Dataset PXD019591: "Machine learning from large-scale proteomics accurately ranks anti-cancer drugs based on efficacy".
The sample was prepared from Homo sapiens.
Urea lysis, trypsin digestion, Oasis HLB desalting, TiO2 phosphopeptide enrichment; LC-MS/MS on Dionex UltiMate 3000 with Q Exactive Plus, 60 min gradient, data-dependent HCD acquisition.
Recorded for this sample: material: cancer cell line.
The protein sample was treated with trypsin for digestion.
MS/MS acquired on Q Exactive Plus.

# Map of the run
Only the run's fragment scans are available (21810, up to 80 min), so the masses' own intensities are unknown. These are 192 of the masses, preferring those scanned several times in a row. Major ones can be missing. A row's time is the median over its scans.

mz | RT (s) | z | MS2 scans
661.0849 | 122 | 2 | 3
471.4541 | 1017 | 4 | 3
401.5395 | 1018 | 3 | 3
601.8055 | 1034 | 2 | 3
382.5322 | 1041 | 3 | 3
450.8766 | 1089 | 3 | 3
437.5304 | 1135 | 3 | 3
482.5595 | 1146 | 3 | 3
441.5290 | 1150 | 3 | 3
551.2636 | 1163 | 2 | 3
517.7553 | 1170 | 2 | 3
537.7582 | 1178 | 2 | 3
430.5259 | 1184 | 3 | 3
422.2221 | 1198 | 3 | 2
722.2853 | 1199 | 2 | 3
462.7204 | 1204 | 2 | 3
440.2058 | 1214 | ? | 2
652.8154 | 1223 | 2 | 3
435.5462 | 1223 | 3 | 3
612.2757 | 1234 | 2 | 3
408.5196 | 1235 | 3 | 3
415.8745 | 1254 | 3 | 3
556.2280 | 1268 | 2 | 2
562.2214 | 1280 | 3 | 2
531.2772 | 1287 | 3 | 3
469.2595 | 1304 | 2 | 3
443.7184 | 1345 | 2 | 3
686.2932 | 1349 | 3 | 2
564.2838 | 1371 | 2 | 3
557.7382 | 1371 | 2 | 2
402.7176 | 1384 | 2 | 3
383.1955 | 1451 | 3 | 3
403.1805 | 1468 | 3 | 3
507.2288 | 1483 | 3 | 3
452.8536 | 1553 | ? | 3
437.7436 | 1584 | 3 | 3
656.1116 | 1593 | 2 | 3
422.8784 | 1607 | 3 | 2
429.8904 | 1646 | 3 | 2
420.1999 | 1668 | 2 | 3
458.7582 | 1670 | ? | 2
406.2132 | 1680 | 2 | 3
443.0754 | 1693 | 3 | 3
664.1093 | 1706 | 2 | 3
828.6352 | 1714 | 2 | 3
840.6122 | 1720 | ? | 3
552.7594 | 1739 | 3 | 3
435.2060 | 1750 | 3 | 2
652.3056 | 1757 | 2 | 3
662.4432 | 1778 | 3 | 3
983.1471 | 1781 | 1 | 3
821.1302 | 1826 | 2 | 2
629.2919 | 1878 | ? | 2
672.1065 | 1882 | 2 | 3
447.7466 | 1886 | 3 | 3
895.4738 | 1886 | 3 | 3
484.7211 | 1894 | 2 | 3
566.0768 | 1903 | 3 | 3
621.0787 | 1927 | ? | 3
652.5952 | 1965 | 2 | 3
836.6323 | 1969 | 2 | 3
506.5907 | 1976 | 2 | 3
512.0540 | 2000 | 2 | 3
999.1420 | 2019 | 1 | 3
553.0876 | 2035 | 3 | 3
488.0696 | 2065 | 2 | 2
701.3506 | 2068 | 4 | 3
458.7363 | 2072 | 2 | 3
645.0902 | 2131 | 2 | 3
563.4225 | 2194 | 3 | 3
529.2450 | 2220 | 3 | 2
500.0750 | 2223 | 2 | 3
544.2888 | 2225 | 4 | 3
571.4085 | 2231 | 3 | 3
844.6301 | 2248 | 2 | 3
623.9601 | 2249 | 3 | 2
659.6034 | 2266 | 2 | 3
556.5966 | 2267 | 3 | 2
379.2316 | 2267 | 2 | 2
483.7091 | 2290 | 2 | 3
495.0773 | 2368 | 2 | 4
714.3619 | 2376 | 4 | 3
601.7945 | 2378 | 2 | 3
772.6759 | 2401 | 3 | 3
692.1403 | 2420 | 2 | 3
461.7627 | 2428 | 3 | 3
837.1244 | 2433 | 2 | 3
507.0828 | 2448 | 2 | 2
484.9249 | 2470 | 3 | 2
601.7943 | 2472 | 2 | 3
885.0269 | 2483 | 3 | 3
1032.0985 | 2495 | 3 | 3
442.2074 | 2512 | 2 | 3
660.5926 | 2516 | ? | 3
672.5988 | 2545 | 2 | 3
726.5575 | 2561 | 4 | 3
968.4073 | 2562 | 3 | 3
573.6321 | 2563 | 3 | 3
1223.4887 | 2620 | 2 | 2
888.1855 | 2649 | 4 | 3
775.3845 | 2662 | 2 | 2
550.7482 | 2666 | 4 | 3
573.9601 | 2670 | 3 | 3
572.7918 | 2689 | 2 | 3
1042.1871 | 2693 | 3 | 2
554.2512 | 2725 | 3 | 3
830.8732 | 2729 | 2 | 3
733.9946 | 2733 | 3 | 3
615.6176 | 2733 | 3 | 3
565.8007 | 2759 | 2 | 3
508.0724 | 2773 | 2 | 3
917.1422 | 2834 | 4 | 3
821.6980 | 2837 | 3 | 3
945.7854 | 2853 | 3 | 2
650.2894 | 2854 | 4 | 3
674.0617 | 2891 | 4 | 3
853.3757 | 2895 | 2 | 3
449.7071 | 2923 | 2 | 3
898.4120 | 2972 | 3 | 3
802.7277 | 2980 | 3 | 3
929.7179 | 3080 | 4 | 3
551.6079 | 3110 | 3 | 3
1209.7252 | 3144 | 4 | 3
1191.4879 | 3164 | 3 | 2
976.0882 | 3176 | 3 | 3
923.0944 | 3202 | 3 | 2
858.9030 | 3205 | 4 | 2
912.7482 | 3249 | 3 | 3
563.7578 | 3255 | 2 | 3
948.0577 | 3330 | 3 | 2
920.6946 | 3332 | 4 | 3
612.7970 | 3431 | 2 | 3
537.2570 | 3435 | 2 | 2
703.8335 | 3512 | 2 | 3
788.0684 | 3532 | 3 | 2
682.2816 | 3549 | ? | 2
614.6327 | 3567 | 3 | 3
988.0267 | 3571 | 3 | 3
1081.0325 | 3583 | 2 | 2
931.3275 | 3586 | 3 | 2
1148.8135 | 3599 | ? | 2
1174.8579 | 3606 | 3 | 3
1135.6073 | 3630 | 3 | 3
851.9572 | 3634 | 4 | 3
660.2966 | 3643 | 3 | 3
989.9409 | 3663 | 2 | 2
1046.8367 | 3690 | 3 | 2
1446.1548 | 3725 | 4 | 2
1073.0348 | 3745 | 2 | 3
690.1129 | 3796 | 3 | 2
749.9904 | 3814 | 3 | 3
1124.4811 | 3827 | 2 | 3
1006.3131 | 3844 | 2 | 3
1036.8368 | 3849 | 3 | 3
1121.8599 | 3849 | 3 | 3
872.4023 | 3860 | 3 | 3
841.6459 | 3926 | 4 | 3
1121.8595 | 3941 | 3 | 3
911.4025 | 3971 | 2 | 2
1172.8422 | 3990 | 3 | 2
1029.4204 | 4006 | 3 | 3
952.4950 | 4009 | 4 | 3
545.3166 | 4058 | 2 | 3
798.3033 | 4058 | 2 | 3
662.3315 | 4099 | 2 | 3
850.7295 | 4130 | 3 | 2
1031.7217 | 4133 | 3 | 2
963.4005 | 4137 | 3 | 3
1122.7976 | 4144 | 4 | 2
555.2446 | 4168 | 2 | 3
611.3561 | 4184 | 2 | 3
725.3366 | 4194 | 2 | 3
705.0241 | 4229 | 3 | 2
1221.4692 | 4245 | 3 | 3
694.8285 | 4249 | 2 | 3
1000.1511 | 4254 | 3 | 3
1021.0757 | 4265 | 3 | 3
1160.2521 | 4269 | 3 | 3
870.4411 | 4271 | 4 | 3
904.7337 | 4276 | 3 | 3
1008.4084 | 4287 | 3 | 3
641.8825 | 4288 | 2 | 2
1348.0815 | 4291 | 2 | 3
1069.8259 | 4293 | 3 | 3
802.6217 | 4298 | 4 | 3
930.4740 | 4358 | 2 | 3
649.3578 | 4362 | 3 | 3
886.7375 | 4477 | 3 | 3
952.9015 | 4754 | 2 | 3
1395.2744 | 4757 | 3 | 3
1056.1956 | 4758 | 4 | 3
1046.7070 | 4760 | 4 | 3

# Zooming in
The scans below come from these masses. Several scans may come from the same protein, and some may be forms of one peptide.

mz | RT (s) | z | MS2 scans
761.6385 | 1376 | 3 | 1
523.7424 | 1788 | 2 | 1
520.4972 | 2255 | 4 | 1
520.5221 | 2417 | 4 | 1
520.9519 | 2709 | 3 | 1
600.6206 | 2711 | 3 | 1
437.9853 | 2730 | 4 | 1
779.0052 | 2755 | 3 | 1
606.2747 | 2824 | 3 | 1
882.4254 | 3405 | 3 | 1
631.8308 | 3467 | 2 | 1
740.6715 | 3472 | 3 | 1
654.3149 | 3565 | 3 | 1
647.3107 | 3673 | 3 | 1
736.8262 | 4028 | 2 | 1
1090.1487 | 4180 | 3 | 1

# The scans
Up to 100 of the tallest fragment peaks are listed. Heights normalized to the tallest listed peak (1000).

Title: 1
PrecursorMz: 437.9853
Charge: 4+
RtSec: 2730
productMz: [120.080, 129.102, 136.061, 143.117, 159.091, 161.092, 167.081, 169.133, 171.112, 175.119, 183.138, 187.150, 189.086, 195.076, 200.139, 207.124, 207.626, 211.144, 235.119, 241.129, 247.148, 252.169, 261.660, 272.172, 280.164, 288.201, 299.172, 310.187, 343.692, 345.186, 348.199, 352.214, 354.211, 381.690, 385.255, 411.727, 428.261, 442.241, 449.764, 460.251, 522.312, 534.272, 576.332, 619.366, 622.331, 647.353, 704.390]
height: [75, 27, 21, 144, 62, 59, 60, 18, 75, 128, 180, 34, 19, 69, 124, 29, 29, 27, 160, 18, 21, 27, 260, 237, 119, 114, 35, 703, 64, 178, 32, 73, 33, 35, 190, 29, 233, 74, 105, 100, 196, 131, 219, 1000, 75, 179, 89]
Interpretation: STRPPTLS[Phospho]PIPHIPR, probability 0.98
Source protein: Retinoblastoma-associated protein (RB1, P06400)
Annotated peaks: 619.366 -> y5 | 310.187 -> y5^2+ | 261.660 -> y4^2+ | 272.172 -> y2 | 522.312 -> y4 | 385.255 -> y3 | 345.186 -> b3 | 235.119 -> internal-PH | 175.119 -> y1 | 449.764 -> y8-H3PO4^2+ | 460.251 -> b9-H3PO4^2+ | 622.331 -> b6-H2O | 442.241 -> b4 | 161.092 -> a2 | 348.199 -> internal-IPH | 411.727 -> b8-H3PO4^2+ | 207.124 -> y5^3+ | 211.144 -> internal-PI | 189.086 -> b2

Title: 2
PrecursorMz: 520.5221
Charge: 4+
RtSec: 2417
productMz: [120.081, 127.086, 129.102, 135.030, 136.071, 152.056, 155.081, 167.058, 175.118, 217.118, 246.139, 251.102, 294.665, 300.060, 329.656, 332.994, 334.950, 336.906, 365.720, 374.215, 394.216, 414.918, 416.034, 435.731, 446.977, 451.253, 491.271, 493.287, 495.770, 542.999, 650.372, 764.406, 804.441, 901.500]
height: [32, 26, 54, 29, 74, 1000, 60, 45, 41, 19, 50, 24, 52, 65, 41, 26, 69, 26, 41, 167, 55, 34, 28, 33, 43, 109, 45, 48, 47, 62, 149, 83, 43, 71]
Interpretation: PRAS[Phospho]PPPQGPLPGPPGALHR, probability 0.90
Source protein: OTU domain-containing protein 5 (OTUD5, Q96G74)
Annotated peaks: 374.215 -> y7^2+ | 650.372 -> y6 | 451.253 -> y9^2+ | 901.500 -> y9 | 394.216 -> b4-H3PO4 | 294.665 -> b6-H3PO4^2+ | 246.139 -> b5-H3PO4^2+ | 491.271 -> b5-H3PO4 | 804.441 -> y8 | 175.118 -> y1 | 435.731 -> b9-H3PO4^2+

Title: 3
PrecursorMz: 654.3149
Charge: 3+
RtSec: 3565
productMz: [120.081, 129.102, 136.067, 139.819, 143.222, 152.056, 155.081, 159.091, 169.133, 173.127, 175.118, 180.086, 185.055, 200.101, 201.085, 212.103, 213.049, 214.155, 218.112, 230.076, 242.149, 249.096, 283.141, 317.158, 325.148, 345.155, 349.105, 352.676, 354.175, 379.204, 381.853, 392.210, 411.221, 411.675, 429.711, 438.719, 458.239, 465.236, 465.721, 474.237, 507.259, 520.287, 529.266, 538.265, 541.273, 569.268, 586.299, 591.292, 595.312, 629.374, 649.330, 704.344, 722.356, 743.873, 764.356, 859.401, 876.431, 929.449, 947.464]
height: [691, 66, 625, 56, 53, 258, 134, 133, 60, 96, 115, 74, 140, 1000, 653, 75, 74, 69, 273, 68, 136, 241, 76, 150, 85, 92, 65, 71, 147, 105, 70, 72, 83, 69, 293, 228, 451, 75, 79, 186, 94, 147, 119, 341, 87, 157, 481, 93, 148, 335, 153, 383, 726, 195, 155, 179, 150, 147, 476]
Interpretation: QHLGATGGPGAQLGAS[Phospho]FLQA, probability 0.90
Source protein: Ceroid-lipofuscinosis neuronal protein 6 (CLN6, Q9NWW5)
Annotated peaks: 200.101 -> y2-H2O | 722.356 -> b8 | 120.081 -> imm. F | 201.085 -> y2-NH3 | 586.299 -> b13-NH3^2+ | 947.464 -> b11 | 704.344 -> b8-H2O | 538.265 -> b12^2+ | 429.711 -> b10-H2O^2+ | 218.112 -> y2 | 249.096 -> b2-NH3 | 438.719 -> b10^2+ | 474.237 -> b11^2+ | 859.401 -> b10-NH3 | 876.431 -> b10 | 354.175 -> internal-PGAQ | 929.449 -> b11-H2O | 242.149 -> internal-QL | 155.081 -> internal-GP | 529.266 -> b12-H2O^2+ | 379.204 -> b3 | 507.259 -> b5 | 591.292 -> b6-NH3 | 465.721 -> b11-NH3^2+ | 283.141 -> internal-GPGA | 465.236 -> b11-H2O^2+ | 212.103 -> internal-GGP | 352.676 -> b8-H2O^2+ | 214.155 -> internal-QL-CO

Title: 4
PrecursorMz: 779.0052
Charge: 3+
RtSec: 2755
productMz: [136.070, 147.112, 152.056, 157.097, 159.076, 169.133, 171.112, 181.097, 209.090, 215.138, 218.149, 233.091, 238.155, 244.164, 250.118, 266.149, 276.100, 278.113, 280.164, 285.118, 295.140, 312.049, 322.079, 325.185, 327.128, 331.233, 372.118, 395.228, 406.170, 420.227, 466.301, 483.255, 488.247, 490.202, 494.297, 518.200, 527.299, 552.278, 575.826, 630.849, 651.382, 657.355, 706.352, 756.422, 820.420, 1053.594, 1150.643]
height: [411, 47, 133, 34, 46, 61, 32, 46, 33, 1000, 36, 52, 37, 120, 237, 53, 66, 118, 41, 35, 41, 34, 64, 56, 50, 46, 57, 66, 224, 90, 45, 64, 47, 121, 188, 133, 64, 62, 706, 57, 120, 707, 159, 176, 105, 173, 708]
Interpretation: C[Carbamidomethyl]T[Phospho]TFMHYYPSGEHKNLLR isolated at M+1, probability 0.15; or C[Carbamidomethyl]TT[Phospho]FMHYYPSGEHKNLLR isolated at M+1, probability 0.10
Source protein: Adenylate cyclase type 10 (ADCY10, Q96PN6), if the peptide is right
Annotated peaks, taking the likeliest candidate: 1150.643 -> y10 | 657.355 -> y11^2+ | 575.826 -> y10^2+ | 1053.594 -> y9 | 527.299 -> y9^2+

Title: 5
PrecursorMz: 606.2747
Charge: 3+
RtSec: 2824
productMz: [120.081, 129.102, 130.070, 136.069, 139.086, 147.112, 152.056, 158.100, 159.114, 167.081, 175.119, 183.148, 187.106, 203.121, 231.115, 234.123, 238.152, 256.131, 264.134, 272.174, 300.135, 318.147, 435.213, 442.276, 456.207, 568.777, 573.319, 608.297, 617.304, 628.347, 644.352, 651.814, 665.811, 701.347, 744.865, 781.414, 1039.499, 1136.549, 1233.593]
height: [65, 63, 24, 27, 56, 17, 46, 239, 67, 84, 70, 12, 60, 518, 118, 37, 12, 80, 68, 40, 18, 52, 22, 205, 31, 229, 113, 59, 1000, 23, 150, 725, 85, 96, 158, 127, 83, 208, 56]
Interpretation: MVSVS[Phospho]PPEEHAMPIGR, probability 0.99
Source protein: Transcription factor ETV6 (ETV6, P41212)
Annotated peaks: 617.304 -> y11^2+ | 651.814 -> y12-H3PO4^2+ | 203.121 -> a2 | 568.777 -> y10^2+ | 1136.549 -> y10 | 442.276 -> y4 | 744.865 -> y14-H3PO4^2+ | 644.352 -> y6 | 781.414 -> y7 | 231.115 -> b2 | 573.319 -> y5 | 701.347 -> y13-H3PO4^2+ | 1039.499 -> y9 | 175.119 -> y1 | 159.114 -> internal-VS-CO | 187.106 -> internal-VS | 608.297 -> y11-H2O^2+ | 1233.593 -> y11 | 318.147 -> b3 | 300.135 -> b3-H2O

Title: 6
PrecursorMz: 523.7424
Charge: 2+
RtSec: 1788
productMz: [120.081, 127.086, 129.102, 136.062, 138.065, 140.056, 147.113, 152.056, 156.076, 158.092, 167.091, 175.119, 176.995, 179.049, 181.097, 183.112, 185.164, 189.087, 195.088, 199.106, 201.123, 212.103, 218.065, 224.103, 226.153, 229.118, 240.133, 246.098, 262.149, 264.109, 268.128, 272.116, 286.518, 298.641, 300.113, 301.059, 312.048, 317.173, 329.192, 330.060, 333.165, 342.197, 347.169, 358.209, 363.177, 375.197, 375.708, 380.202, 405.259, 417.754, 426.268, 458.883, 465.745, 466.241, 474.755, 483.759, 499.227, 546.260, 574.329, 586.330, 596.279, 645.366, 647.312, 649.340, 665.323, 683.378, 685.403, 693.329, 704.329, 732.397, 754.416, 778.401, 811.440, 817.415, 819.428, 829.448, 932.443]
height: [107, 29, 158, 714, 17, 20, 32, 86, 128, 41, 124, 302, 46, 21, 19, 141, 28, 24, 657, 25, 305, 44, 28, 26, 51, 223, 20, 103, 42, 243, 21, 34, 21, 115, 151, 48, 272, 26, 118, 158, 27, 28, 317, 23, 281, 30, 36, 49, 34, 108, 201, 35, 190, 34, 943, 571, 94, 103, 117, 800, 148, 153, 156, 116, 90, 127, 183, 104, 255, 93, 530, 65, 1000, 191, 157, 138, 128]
Interpretation: HGS[Phospho]VPNLSR, probability 0.99
Source protein: Oxysterol-binding protein-related protein 7 (OSBPL7, Q9BZF2)
Annotated peaks: 811.440 -> y8-H3PO4 | 474.755 -> precursor-H3PO4^2+ | 586.330 -> y5 | 195.088 -> b2 | 754.416 -> y7-H3PO4 | 201.123 -> internal-LS | 175.119 -> y1 | 363.177 -> b4-H3PO4 | 264.109 -> b3-H3PO4 | 685.403 -> y6 | 183.112 -> internal-LS-H2O | 167.091 -> a2 | 212.103 -> internal-PN | 262.149 -> y2 | 158.092 -> y1-NH3 | 358.209 -> y3-NH3

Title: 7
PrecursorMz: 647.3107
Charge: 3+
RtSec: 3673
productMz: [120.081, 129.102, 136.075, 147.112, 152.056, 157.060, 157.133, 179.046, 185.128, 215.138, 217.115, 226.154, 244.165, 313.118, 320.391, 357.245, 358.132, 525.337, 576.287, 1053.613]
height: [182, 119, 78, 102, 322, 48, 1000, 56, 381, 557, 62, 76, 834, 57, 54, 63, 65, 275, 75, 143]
Interpretation: ALSSGGSITS[Phospho]PPLS[Phospho]PALPK, probability 0.40; or ALSSGGS[Phospho]ITSPPLS[Phospho]PALPK, probability 0.10; or ALSSGGSIT[Phospho]SPPLS[Phospho]PALPK, probability 0.10; or ALSS[Phospho]GGSITSPPLS[Phospho]PALPK, probability 0.05
Source protein: GRB10-interacting GYF protein 2 (GIGYF2, Q6Y7W6), if the peptide is right
Annotated peaks, taking the likeliest candidate: 157.133 -> a2 | 244.165 -> y2 | 215.138 -> internal-IT | 185.128 -> b2 | 525.337 -> y5 | 129.102 -> y1-H2O | 147.112 -> y1 | 226.154 -> y2-H2O | 357.245 -> y3

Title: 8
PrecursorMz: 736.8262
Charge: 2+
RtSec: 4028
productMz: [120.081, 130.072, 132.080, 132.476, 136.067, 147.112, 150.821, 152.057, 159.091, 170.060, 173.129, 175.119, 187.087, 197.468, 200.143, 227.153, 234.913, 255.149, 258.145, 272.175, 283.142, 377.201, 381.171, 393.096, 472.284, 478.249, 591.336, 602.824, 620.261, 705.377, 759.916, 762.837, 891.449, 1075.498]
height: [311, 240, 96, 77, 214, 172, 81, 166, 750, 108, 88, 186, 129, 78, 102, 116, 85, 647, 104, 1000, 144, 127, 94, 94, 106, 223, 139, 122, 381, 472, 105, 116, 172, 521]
Interpretation: WIS[Phospho]DWNLTTEK, probability 0.99
Source protein: Eukaryotic translation initiation factor 3 subunit M (EIF3M, Q7L2H7)
Annotated peaks: 272.175 -> a2 | 159.091 -> imm. W | 1075.498 -> y9-H3PO4 | 705.377 -> y6 | 478.249 -> y4 | 147.112 -> y1 | 891.449 -> y7 | 591.336 -> y5 | 377.201 -> y3 | 258.145 -> y2-H2O

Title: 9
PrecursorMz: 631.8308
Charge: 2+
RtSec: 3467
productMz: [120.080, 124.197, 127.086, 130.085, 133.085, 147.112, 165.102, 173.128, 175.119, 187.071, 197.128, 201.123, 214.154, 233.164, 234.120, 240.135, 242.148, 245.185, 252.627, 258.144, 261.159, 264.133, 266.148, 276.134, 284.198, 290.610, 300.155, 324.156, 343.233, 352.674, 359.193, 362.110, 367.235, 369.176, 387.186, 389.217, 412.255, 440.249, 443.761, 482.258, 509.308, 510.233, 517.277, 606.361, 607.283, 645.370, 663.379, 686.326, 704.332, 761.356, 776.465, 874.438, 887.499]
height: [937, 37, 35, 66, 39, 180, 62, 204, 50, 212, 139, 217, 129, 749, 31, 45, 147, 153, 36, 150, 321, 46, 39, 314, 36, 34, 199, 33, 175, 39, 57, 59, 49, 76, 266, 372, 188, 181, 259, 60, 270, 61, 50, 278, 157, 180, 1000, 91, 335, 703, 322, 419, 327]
Interpretation: LFQLGPPS[Phospho]PVK, probability 0.99
Source protein: Securin (PTTG1, O95997) (or a close relative)
Annotated peaks: 663.379 -> y7-H3PO4 | 120.080 -> imm. F | 233.164 -> a2 | 761.356 -> y7 | 874.438 -> y8 | 389.217 -> b3 | 704.332 -> y6 | 776.465 -> y8-H3PO4 | 261.159 -> b2 | 276.134 -> internal-FQ | 606.361 -> y6-H3PO4 | 509.308 -> y5-H3PO4 | 412.255 -> y4-H3PO4 | 147.112 -> y1 | 343.233 -> y3 | 607.283 -> y5 | 242.148 -> internal-QL | 197.128 -> internal-PV | 214.154 -> internal-QL-CO | 686.326 -> y6-H2O | 130.085 -> y1-NH3 | 510.233 -> y4 | 362.110 -> internal-PPS[Phospho] | 352.674 -> y6^2+

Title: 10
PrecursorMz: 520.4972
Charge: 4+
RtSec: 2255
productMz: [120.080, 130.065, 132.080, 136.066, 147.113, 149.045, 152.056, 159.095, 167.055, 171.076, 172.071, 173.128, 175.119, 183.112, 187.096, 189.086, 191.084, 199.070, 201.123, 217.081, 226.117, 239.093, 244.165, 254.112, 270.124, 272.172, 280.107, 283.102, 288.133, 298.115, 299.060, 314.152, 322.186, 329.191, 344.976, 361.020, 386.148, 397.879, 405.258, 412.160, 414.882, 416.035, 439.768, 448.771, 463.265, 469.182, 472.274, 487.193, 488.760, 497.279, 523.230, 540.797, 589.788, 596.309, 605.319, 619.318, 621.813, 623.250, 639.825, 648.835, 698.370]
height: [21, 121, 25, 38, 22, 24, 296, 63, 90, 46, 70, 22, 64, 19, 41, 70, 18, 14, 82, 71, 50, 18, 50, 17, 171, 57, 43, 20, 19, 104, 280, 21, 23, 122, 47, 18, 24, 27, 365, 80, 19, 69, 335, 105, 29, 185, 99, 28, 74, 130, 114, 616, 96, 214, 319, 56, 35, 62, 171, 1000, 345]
Interpretation: EWNGVVSESDS[Phospho]PVKRPGR, probability 0.99
Source protein: DNA ligase 1 (LIG1, P18858)
Annotated peaks: 648.835 -> y12-H3PO4^2+ | 540.797 -> y10-H3PO4^2+ | 405.258 -> y7^2+ | 698.370 -> y13-H3PO4^2+ | 439.768 -> y8-H3PO4^2+ | 605.319 -> y11-H3PO4^2+ | 469.182 -> b4-H2O | 497.279 -> y9-H3PO4^2+ | 329.191 -> y3 | 298.115 -> b2-H2O | 589.788 -> y10^2+ | 412.160 -> b3-H2O | 488.760 -> y8^2+ | 217.081 -> internal-SE | 172.071 -> internal-NG | 189.086 -> internal-SE-CO | 175.119 -> y1 | 487.193 -> b4 | 288.133 -> a2 | 199.070 -> internal-SE-H2O

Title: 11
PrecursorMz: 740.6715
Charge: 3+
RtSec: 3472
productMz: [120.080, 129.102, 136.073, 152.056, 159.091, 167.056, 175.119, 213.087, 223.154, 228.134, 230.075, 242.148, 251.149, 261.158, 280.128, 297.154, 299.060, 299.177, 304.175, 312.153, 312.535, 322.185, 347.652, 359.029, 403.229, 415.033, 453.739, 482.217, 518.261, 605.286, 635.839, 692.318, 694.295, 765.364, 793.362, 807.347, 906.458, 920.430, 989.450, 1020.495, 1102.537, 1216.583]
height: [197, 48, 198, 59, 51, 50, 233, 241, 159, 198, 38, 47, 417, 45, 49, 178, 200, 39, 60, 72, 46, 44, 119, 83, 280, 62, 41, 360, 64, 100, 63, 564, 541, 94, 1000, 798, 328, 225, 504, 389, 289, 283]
Interpretation: HLAC[Carbamidomethyl]PDVLNLS[Phospho]LDSSDVER, probability 0.99
Source protein: Cysteine protease ATG4B (ATG4B, Q9Y4P1)
Annotated peaks: 793.362 -> b7 | 807.347 -> y7 | 692.318 -> y6 | 694.295 -> b6 | 989.450 -> y9-H3PO4 | 251.149 -> b2 | 1020.495 -> b9 | 482.217 -> b4 | 1102.537 -> y10-H3PO4 | 1216.583 -> y11-H3PO4 | 403.229 -> y3 | 213.087 -> internal-PD | 175.119 -> y1 | 920.430 -> y8 | 228.134 -> internal-LN | 223.154 -> a2 | 347.652 -> b6^2+ | 605.286 -> y5 | 765.364 -> a7 | 312.153 -> internal-PDV | 518.261 -> y4 | 304.175 -> b3-H2O | 322.185 -> b3

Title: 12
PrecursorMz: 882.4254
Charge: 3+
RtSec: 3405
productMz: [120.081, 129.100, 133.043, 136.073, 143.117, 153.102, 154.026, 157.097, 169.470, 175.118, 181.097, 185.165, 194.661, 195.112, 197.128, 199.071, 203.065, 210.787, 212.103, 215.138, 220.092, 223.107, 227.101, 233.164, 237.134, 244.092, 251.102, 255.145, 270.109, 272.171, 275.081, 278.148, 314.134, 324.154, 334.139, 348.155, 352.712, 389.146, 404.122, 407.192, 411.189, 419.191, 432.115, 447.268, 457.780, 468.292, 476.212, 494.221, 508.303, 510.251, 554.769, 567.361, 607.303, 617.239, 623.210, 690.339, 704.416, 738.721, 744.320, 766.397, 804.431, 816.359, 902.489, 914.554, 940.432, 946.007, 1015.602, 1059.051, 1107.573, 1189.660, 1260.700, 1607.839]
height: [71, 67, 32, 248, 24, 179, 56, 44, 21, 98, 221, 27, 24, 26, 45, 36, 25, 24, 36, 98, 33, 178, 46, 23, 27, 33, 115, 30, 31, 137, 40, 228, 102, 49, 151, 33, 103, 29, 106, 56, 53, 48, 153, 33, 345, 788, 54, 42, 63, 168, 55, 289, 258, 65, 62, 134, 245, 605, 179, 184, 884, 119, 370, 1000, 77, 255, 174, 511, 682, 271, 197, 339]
Interpretation: SYT[Phospho]PPESPVPSYASSTPLHVPVPR, probability 0.90; or S[Phospho]YTPPESPVPSYASSTPLHVPVPR, probability 0.05
Source protein: Transcription factor ETV6 (ETV6, P41212)
Annotated peaks, taking the likeliest candidate: 914.554 -> y8 | 804.431 -> y15^2+ | 468.292 -> y4 | 1107.573 -> y21^2+ | 738.721 -> y21^3+ | 1059.051 -> y20^2+ | 902.489 -> y17^2+ | 457.780 -> y8^2+ | 1607.839 -> y15 | 567.361 -> y5 | 1189.660 -> y11 | 607.303 -> internal-PPESPV | 946.007 -> y18^2+ | 136.073 -> imm. Y | 704.416 -> y6 | 1260.700 -> y12 | 744.320 -> b7-H3PO4 | 223.107 -> a2 | 1015.602 -> y9 | 510.251 -> internal-PESPV | 432.115 -> b3 | 334.139 -> b3-H3PO4 | 272.171 -> y2 | 251.102 -> b2 | 404.122 -> a3 | 352.712 -> y6^2+ | 314.134 -> internal-PES | 175.118 -> y1 | 940.432 -> b9-H3PO4 | 508.303 -> y9^2+ | 411.189 -> internal-PPES | 324.154 -> internal-PPE | 419.191 -> internal-PSYA | 227.101 -> internal-PE | 197.128 -> internal-PV | 447.268 -> internal-PLHV | 348.155 -> internal-PSY | 255.145 -> y2-NH3 | 237.134 -> internal-HV | 195.112 -> internal-PP

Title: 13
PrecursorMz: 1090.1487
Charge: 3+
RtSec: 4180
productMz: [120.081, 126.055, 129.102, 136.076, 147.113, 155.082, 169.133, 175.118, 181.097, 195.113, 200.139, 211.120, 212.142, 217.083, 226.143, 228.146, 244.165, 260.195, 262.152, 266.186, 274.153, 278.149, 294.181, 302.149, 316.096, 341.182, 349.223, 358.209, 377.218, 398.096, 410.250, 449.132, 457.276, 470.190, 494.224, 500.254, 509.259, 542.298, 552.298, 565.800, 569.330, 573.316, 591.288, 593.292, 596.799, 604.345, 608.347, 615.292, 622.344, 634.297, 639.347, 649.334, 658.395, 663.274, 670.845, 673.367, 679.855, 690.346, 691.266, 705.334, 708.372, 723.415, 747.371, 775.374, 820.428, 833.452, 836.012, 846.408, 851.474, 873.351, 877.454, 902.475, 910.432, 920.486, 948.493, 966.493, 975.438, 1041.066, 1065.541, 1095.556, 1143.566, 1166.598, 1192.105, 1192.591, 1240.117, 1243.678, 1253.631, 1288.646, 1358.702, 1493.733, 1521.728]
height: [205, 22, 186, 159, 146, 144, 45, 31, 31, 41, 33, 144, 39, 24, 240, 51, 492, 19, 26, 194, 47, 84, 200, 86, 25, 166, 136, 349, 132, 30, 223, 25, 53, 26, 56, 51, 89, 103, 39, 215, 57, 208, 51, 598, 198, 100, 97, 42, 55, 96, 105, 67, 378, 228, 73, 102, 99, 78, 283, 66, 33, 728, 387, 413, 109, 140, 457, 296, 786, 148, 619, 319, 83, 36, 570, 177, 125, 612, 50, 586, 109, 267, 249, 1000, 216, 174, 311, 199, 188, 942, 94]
Interpretation: ARLS[Phospho]YSDKNLIDSMDQSAFAGFS[Phospho]FVNPK, probability 0.95
Source protein: Protein kinase C delta type (PRKCD, Q05655)
Annotated peaks: 877.454 -> y8-H3PO4 | 1095.556 -> y10-H3PO4 | 948.493 -> y9-H3PO4 | 244.165 -> y2 | 775.374 -> b7-H3PO4 | 358.209 -> y3 | 1253.631 -> y12-H3PO4 | 846.408 -> b15-H3PO4^2+ | 1166.598 -> y11-H3PO4 | 410.250 -> b4-H3PO4 | 565.800 -> b10-H3PO4^2+ | 573.316 -> b5-H3PO4 | 120.081 -> imm. F | 1358.702 -> b12-H3PO4 | 129.102 -> y1-H2O | 1243.678 -> b11-H3PO4 | 341.182 -> y3-NH3 | 136.076 -> imm. Y | 873.351 -> b7 | 147.113 -> y1 | 211.120 -> b2-NH3 | 975.438 -> y8 | 820.428 -> y7-H3PO4 | 673.367 -> y6-H3PO4 | 604.345 -> y5 | 679.855 -> b12-H3PO4^2+ | 509.259 -> b9-H3PO4^2+ | 910.432 -> b16-H3PO4^2+ | 494.224 -> internal-YSDK | 622.344 -> b11-H3PO4^2+ | 457.276 -> y4 | 228.146 -> b2 | 449.132 -> internal-DSMD

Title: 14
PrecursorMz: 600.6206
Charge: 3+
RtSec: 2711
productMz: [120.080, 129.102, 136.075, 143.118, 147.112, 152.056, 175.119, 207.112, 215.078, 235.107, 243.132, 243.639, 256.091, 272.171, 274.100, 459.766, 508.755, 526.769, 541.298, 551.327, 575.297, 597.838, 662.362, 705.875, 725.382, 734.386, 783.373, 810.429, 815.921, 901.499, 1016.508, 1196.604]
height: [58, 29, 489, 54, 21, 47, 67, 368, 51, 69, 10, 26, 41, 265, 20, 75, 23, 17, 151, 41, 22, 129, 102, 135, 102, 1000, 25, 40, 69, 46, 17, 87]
Interpretation: AYGSELYGPGRPLS[Phospho]PR, probability 0.99
Source protein: TANK-binding kinase 1-binding protein 1 (TBKBP1, A7MCY6)
Annotated peaks: 734.386 -> y14-H3PO4^2+ | 136.075 -> imm. Y | 207.112 -> a2 | 272.171 -> y2 | 541.298 -> y10-H3PO4^2+ | 705.875 -> y13-H3PO4^2+ | 597.838 -> y11-H3PO4^2+ | 662.362 -> y12-H3PO4^2+ | 459.766 -> y9-H3PO4^2+ | 815.921 -> y15-H3PO4^2+ | 235.107 -> b2 | 175.119 -> y1 | 551.327 -> y5-H3PO4 | 256.091 -> internal-GSE-H2O | 783.373 -> y14^2+ | 508.755 -> y9^2+ | 274.100 -> internal-GSE | 1016.508 -> y9 | 243.132 -> internal-EL

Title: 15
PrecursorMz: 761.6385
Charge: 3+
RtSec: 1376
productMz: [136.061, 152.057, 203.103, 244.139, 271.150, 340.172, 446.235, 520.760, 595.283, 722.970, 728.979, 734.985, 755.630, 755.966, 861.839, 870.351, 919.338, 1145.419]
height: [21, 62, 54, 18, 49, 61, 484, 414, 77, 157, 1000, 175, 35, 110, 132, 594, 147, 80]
Interpretation: RNS[Phospho]C[Carbamidomethyl]NQC[Carbamidomethyl]NEPRPEDSRPS, probability 0.90
Source protein: TATA-binding protein-associated factor 2N (TAF15, Q92804)
Annotated peaks: 728.979 -> precursor-H3PO4^3+ | 870.351 -> b14-H3PO4^2+ | 446.235 -> y4 | 520.760 -> y9^2+ | 919.338 -> b14^2+ | 861.839 -> b13^2+ | 755.966 -> precursor-NH3^3+ | 1145.419 -> b9-H3PO4 | 595.283 -> internal-PRPED | 340.172 -> b3-H3PO4 | 203.103 -> y2 | 271.150 -> b2 | 755.630 -> precursor-H2O^3+ | 244.139 -> internal-SR

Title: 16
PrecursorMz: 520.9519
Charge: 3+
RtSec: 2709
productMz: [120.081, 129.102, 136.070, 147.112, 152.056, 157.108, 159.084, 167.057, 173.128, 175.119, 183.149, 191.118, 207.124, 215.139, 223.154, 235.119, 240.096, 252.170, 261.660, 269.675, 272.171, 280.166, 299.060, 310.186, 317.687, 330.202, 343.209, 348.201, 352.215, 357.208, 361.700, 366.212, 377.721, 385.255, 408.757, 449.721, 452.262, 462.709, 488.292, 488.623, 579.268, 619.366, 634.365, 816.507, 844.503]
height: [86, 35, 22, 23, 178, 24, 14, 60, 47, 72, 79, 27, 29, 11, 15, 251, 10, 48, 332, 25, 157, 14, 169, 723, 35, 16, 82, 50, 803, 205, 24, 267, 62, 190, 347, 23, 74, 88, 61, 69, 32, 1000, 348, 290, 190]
Against scan 1, this peptide measures about 188.08 Da lighter. Shared peaks include scan 1's y1, y2, y3, y4^2+, y5 and y5^2+.
Interpretation: RPPTLS[Phospho]PIPHIPR, probability 0.99
Source protein: Retinoblastoma-associated protein (RB1, P06400)
Annotated peaks: 619.366 -> y5 | 310.186 -> y5^2+ | 634.365 -> b6-H3PO4 | 261.660 -> y4^2+ | 366.212 -> b7-H3PO4^2+ | 235.119 -> internal-PH | 385.255 -> y3 | 844.503 -> b8-H3PO4 | 272.171 -> y2 | 452.262 -> b4 | 175.119 -> y1 | 488.623 -> precursor-H3PO4^3+ isotope | 488.292 -> precursor-H3PO4^3+ | 348.201 -> internal-IPH | 317.687 -> b6-H3PO4^2+ | 207.124 -> internal-PH-CO | 157.108 -> y1-H2O | 215.139 -> internal-TL

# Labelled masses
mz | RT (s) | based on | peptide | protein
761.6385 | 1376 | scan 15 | RNS[Phospho]C[Carbamidomethyl]NQC[Carbamidomethyl]NEPRPEDSRPS | TAF15
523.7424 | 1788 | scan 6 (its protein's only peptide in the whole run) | HGS[Phospho]VPNLSR | OSBPL7 (rests on one peptide)
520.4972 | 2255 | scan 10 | EWNGVVSESDS[Phospho]PVKRPGR | LIG1
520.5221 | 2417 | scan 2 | PRAS[Phospho]PPPQGPLPGPPGALHR | OTUD5
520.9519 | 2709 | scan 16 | RPPTLS[Phospho]PIPHIPR | RB1
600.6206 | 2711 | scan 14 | AYGSELYGPGRPLS[Phospho]PR | TBKBP1
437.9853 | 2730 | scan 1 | STRPPTLS[Phospho]PIPHIPR | RB1
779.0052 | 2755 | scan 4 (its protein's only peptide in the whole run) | C[Carbamidomethyl]T[Phospho]TFMHYYPSGEHKNLLR isolated at M+1 (only a guess) | ADCY10, if the peptide is right (rests on one peptide)
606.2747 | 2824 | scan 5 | MVSVS[Phospho]PPEEHAMPIGR | ETV6
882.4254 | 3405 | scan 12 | SYT[Phospho]PPESPVPSYASSTPLHVPVPR (site uncertain) | ETV6
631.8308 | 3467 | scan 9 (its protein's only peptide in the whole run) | LFQLGPPS[Phospho]PVK | PTTG1 (or a close relative) (rests on one peptide)
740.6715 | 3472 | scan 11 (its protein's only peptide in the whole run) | HLAC[Carbamidomethyl]PDVLNLS[Phospho]LDSSDVER | ATG4B (rests on one peptide)
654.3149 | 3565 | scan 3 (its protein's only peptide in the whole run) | QHLGATGGPGAQLGAS[Phospho]FLQA | CLN6 (rests on one peptide)
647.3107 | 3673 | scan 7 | ALSSGGSITS[Phospho]PPLS[Phospho]PALPK (only a guess) | GIGYF2, if the peptide is right
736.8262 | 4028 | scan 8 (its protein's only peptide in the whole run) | WIS[Phospho]DWNLTTEK | EIF3M (rests on one peptide)
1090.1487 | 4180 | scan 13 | ARLS[Phospho]YSDKNLIDSMDQSAFAGFS[Phospho]FVNPK | PRKCD

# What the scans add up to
- Scans 1 and 16: 2 peptides of Retinoblastoma-associated protein (RB1, P06400). These scans cover residues 773-787 of its 928 residues.
- Scans 5 and 12: 2 peptides of Transcription factor ETV6 (ETV6, P41212). These scans cover residues 16-39 and 319-334 of its 452 residues.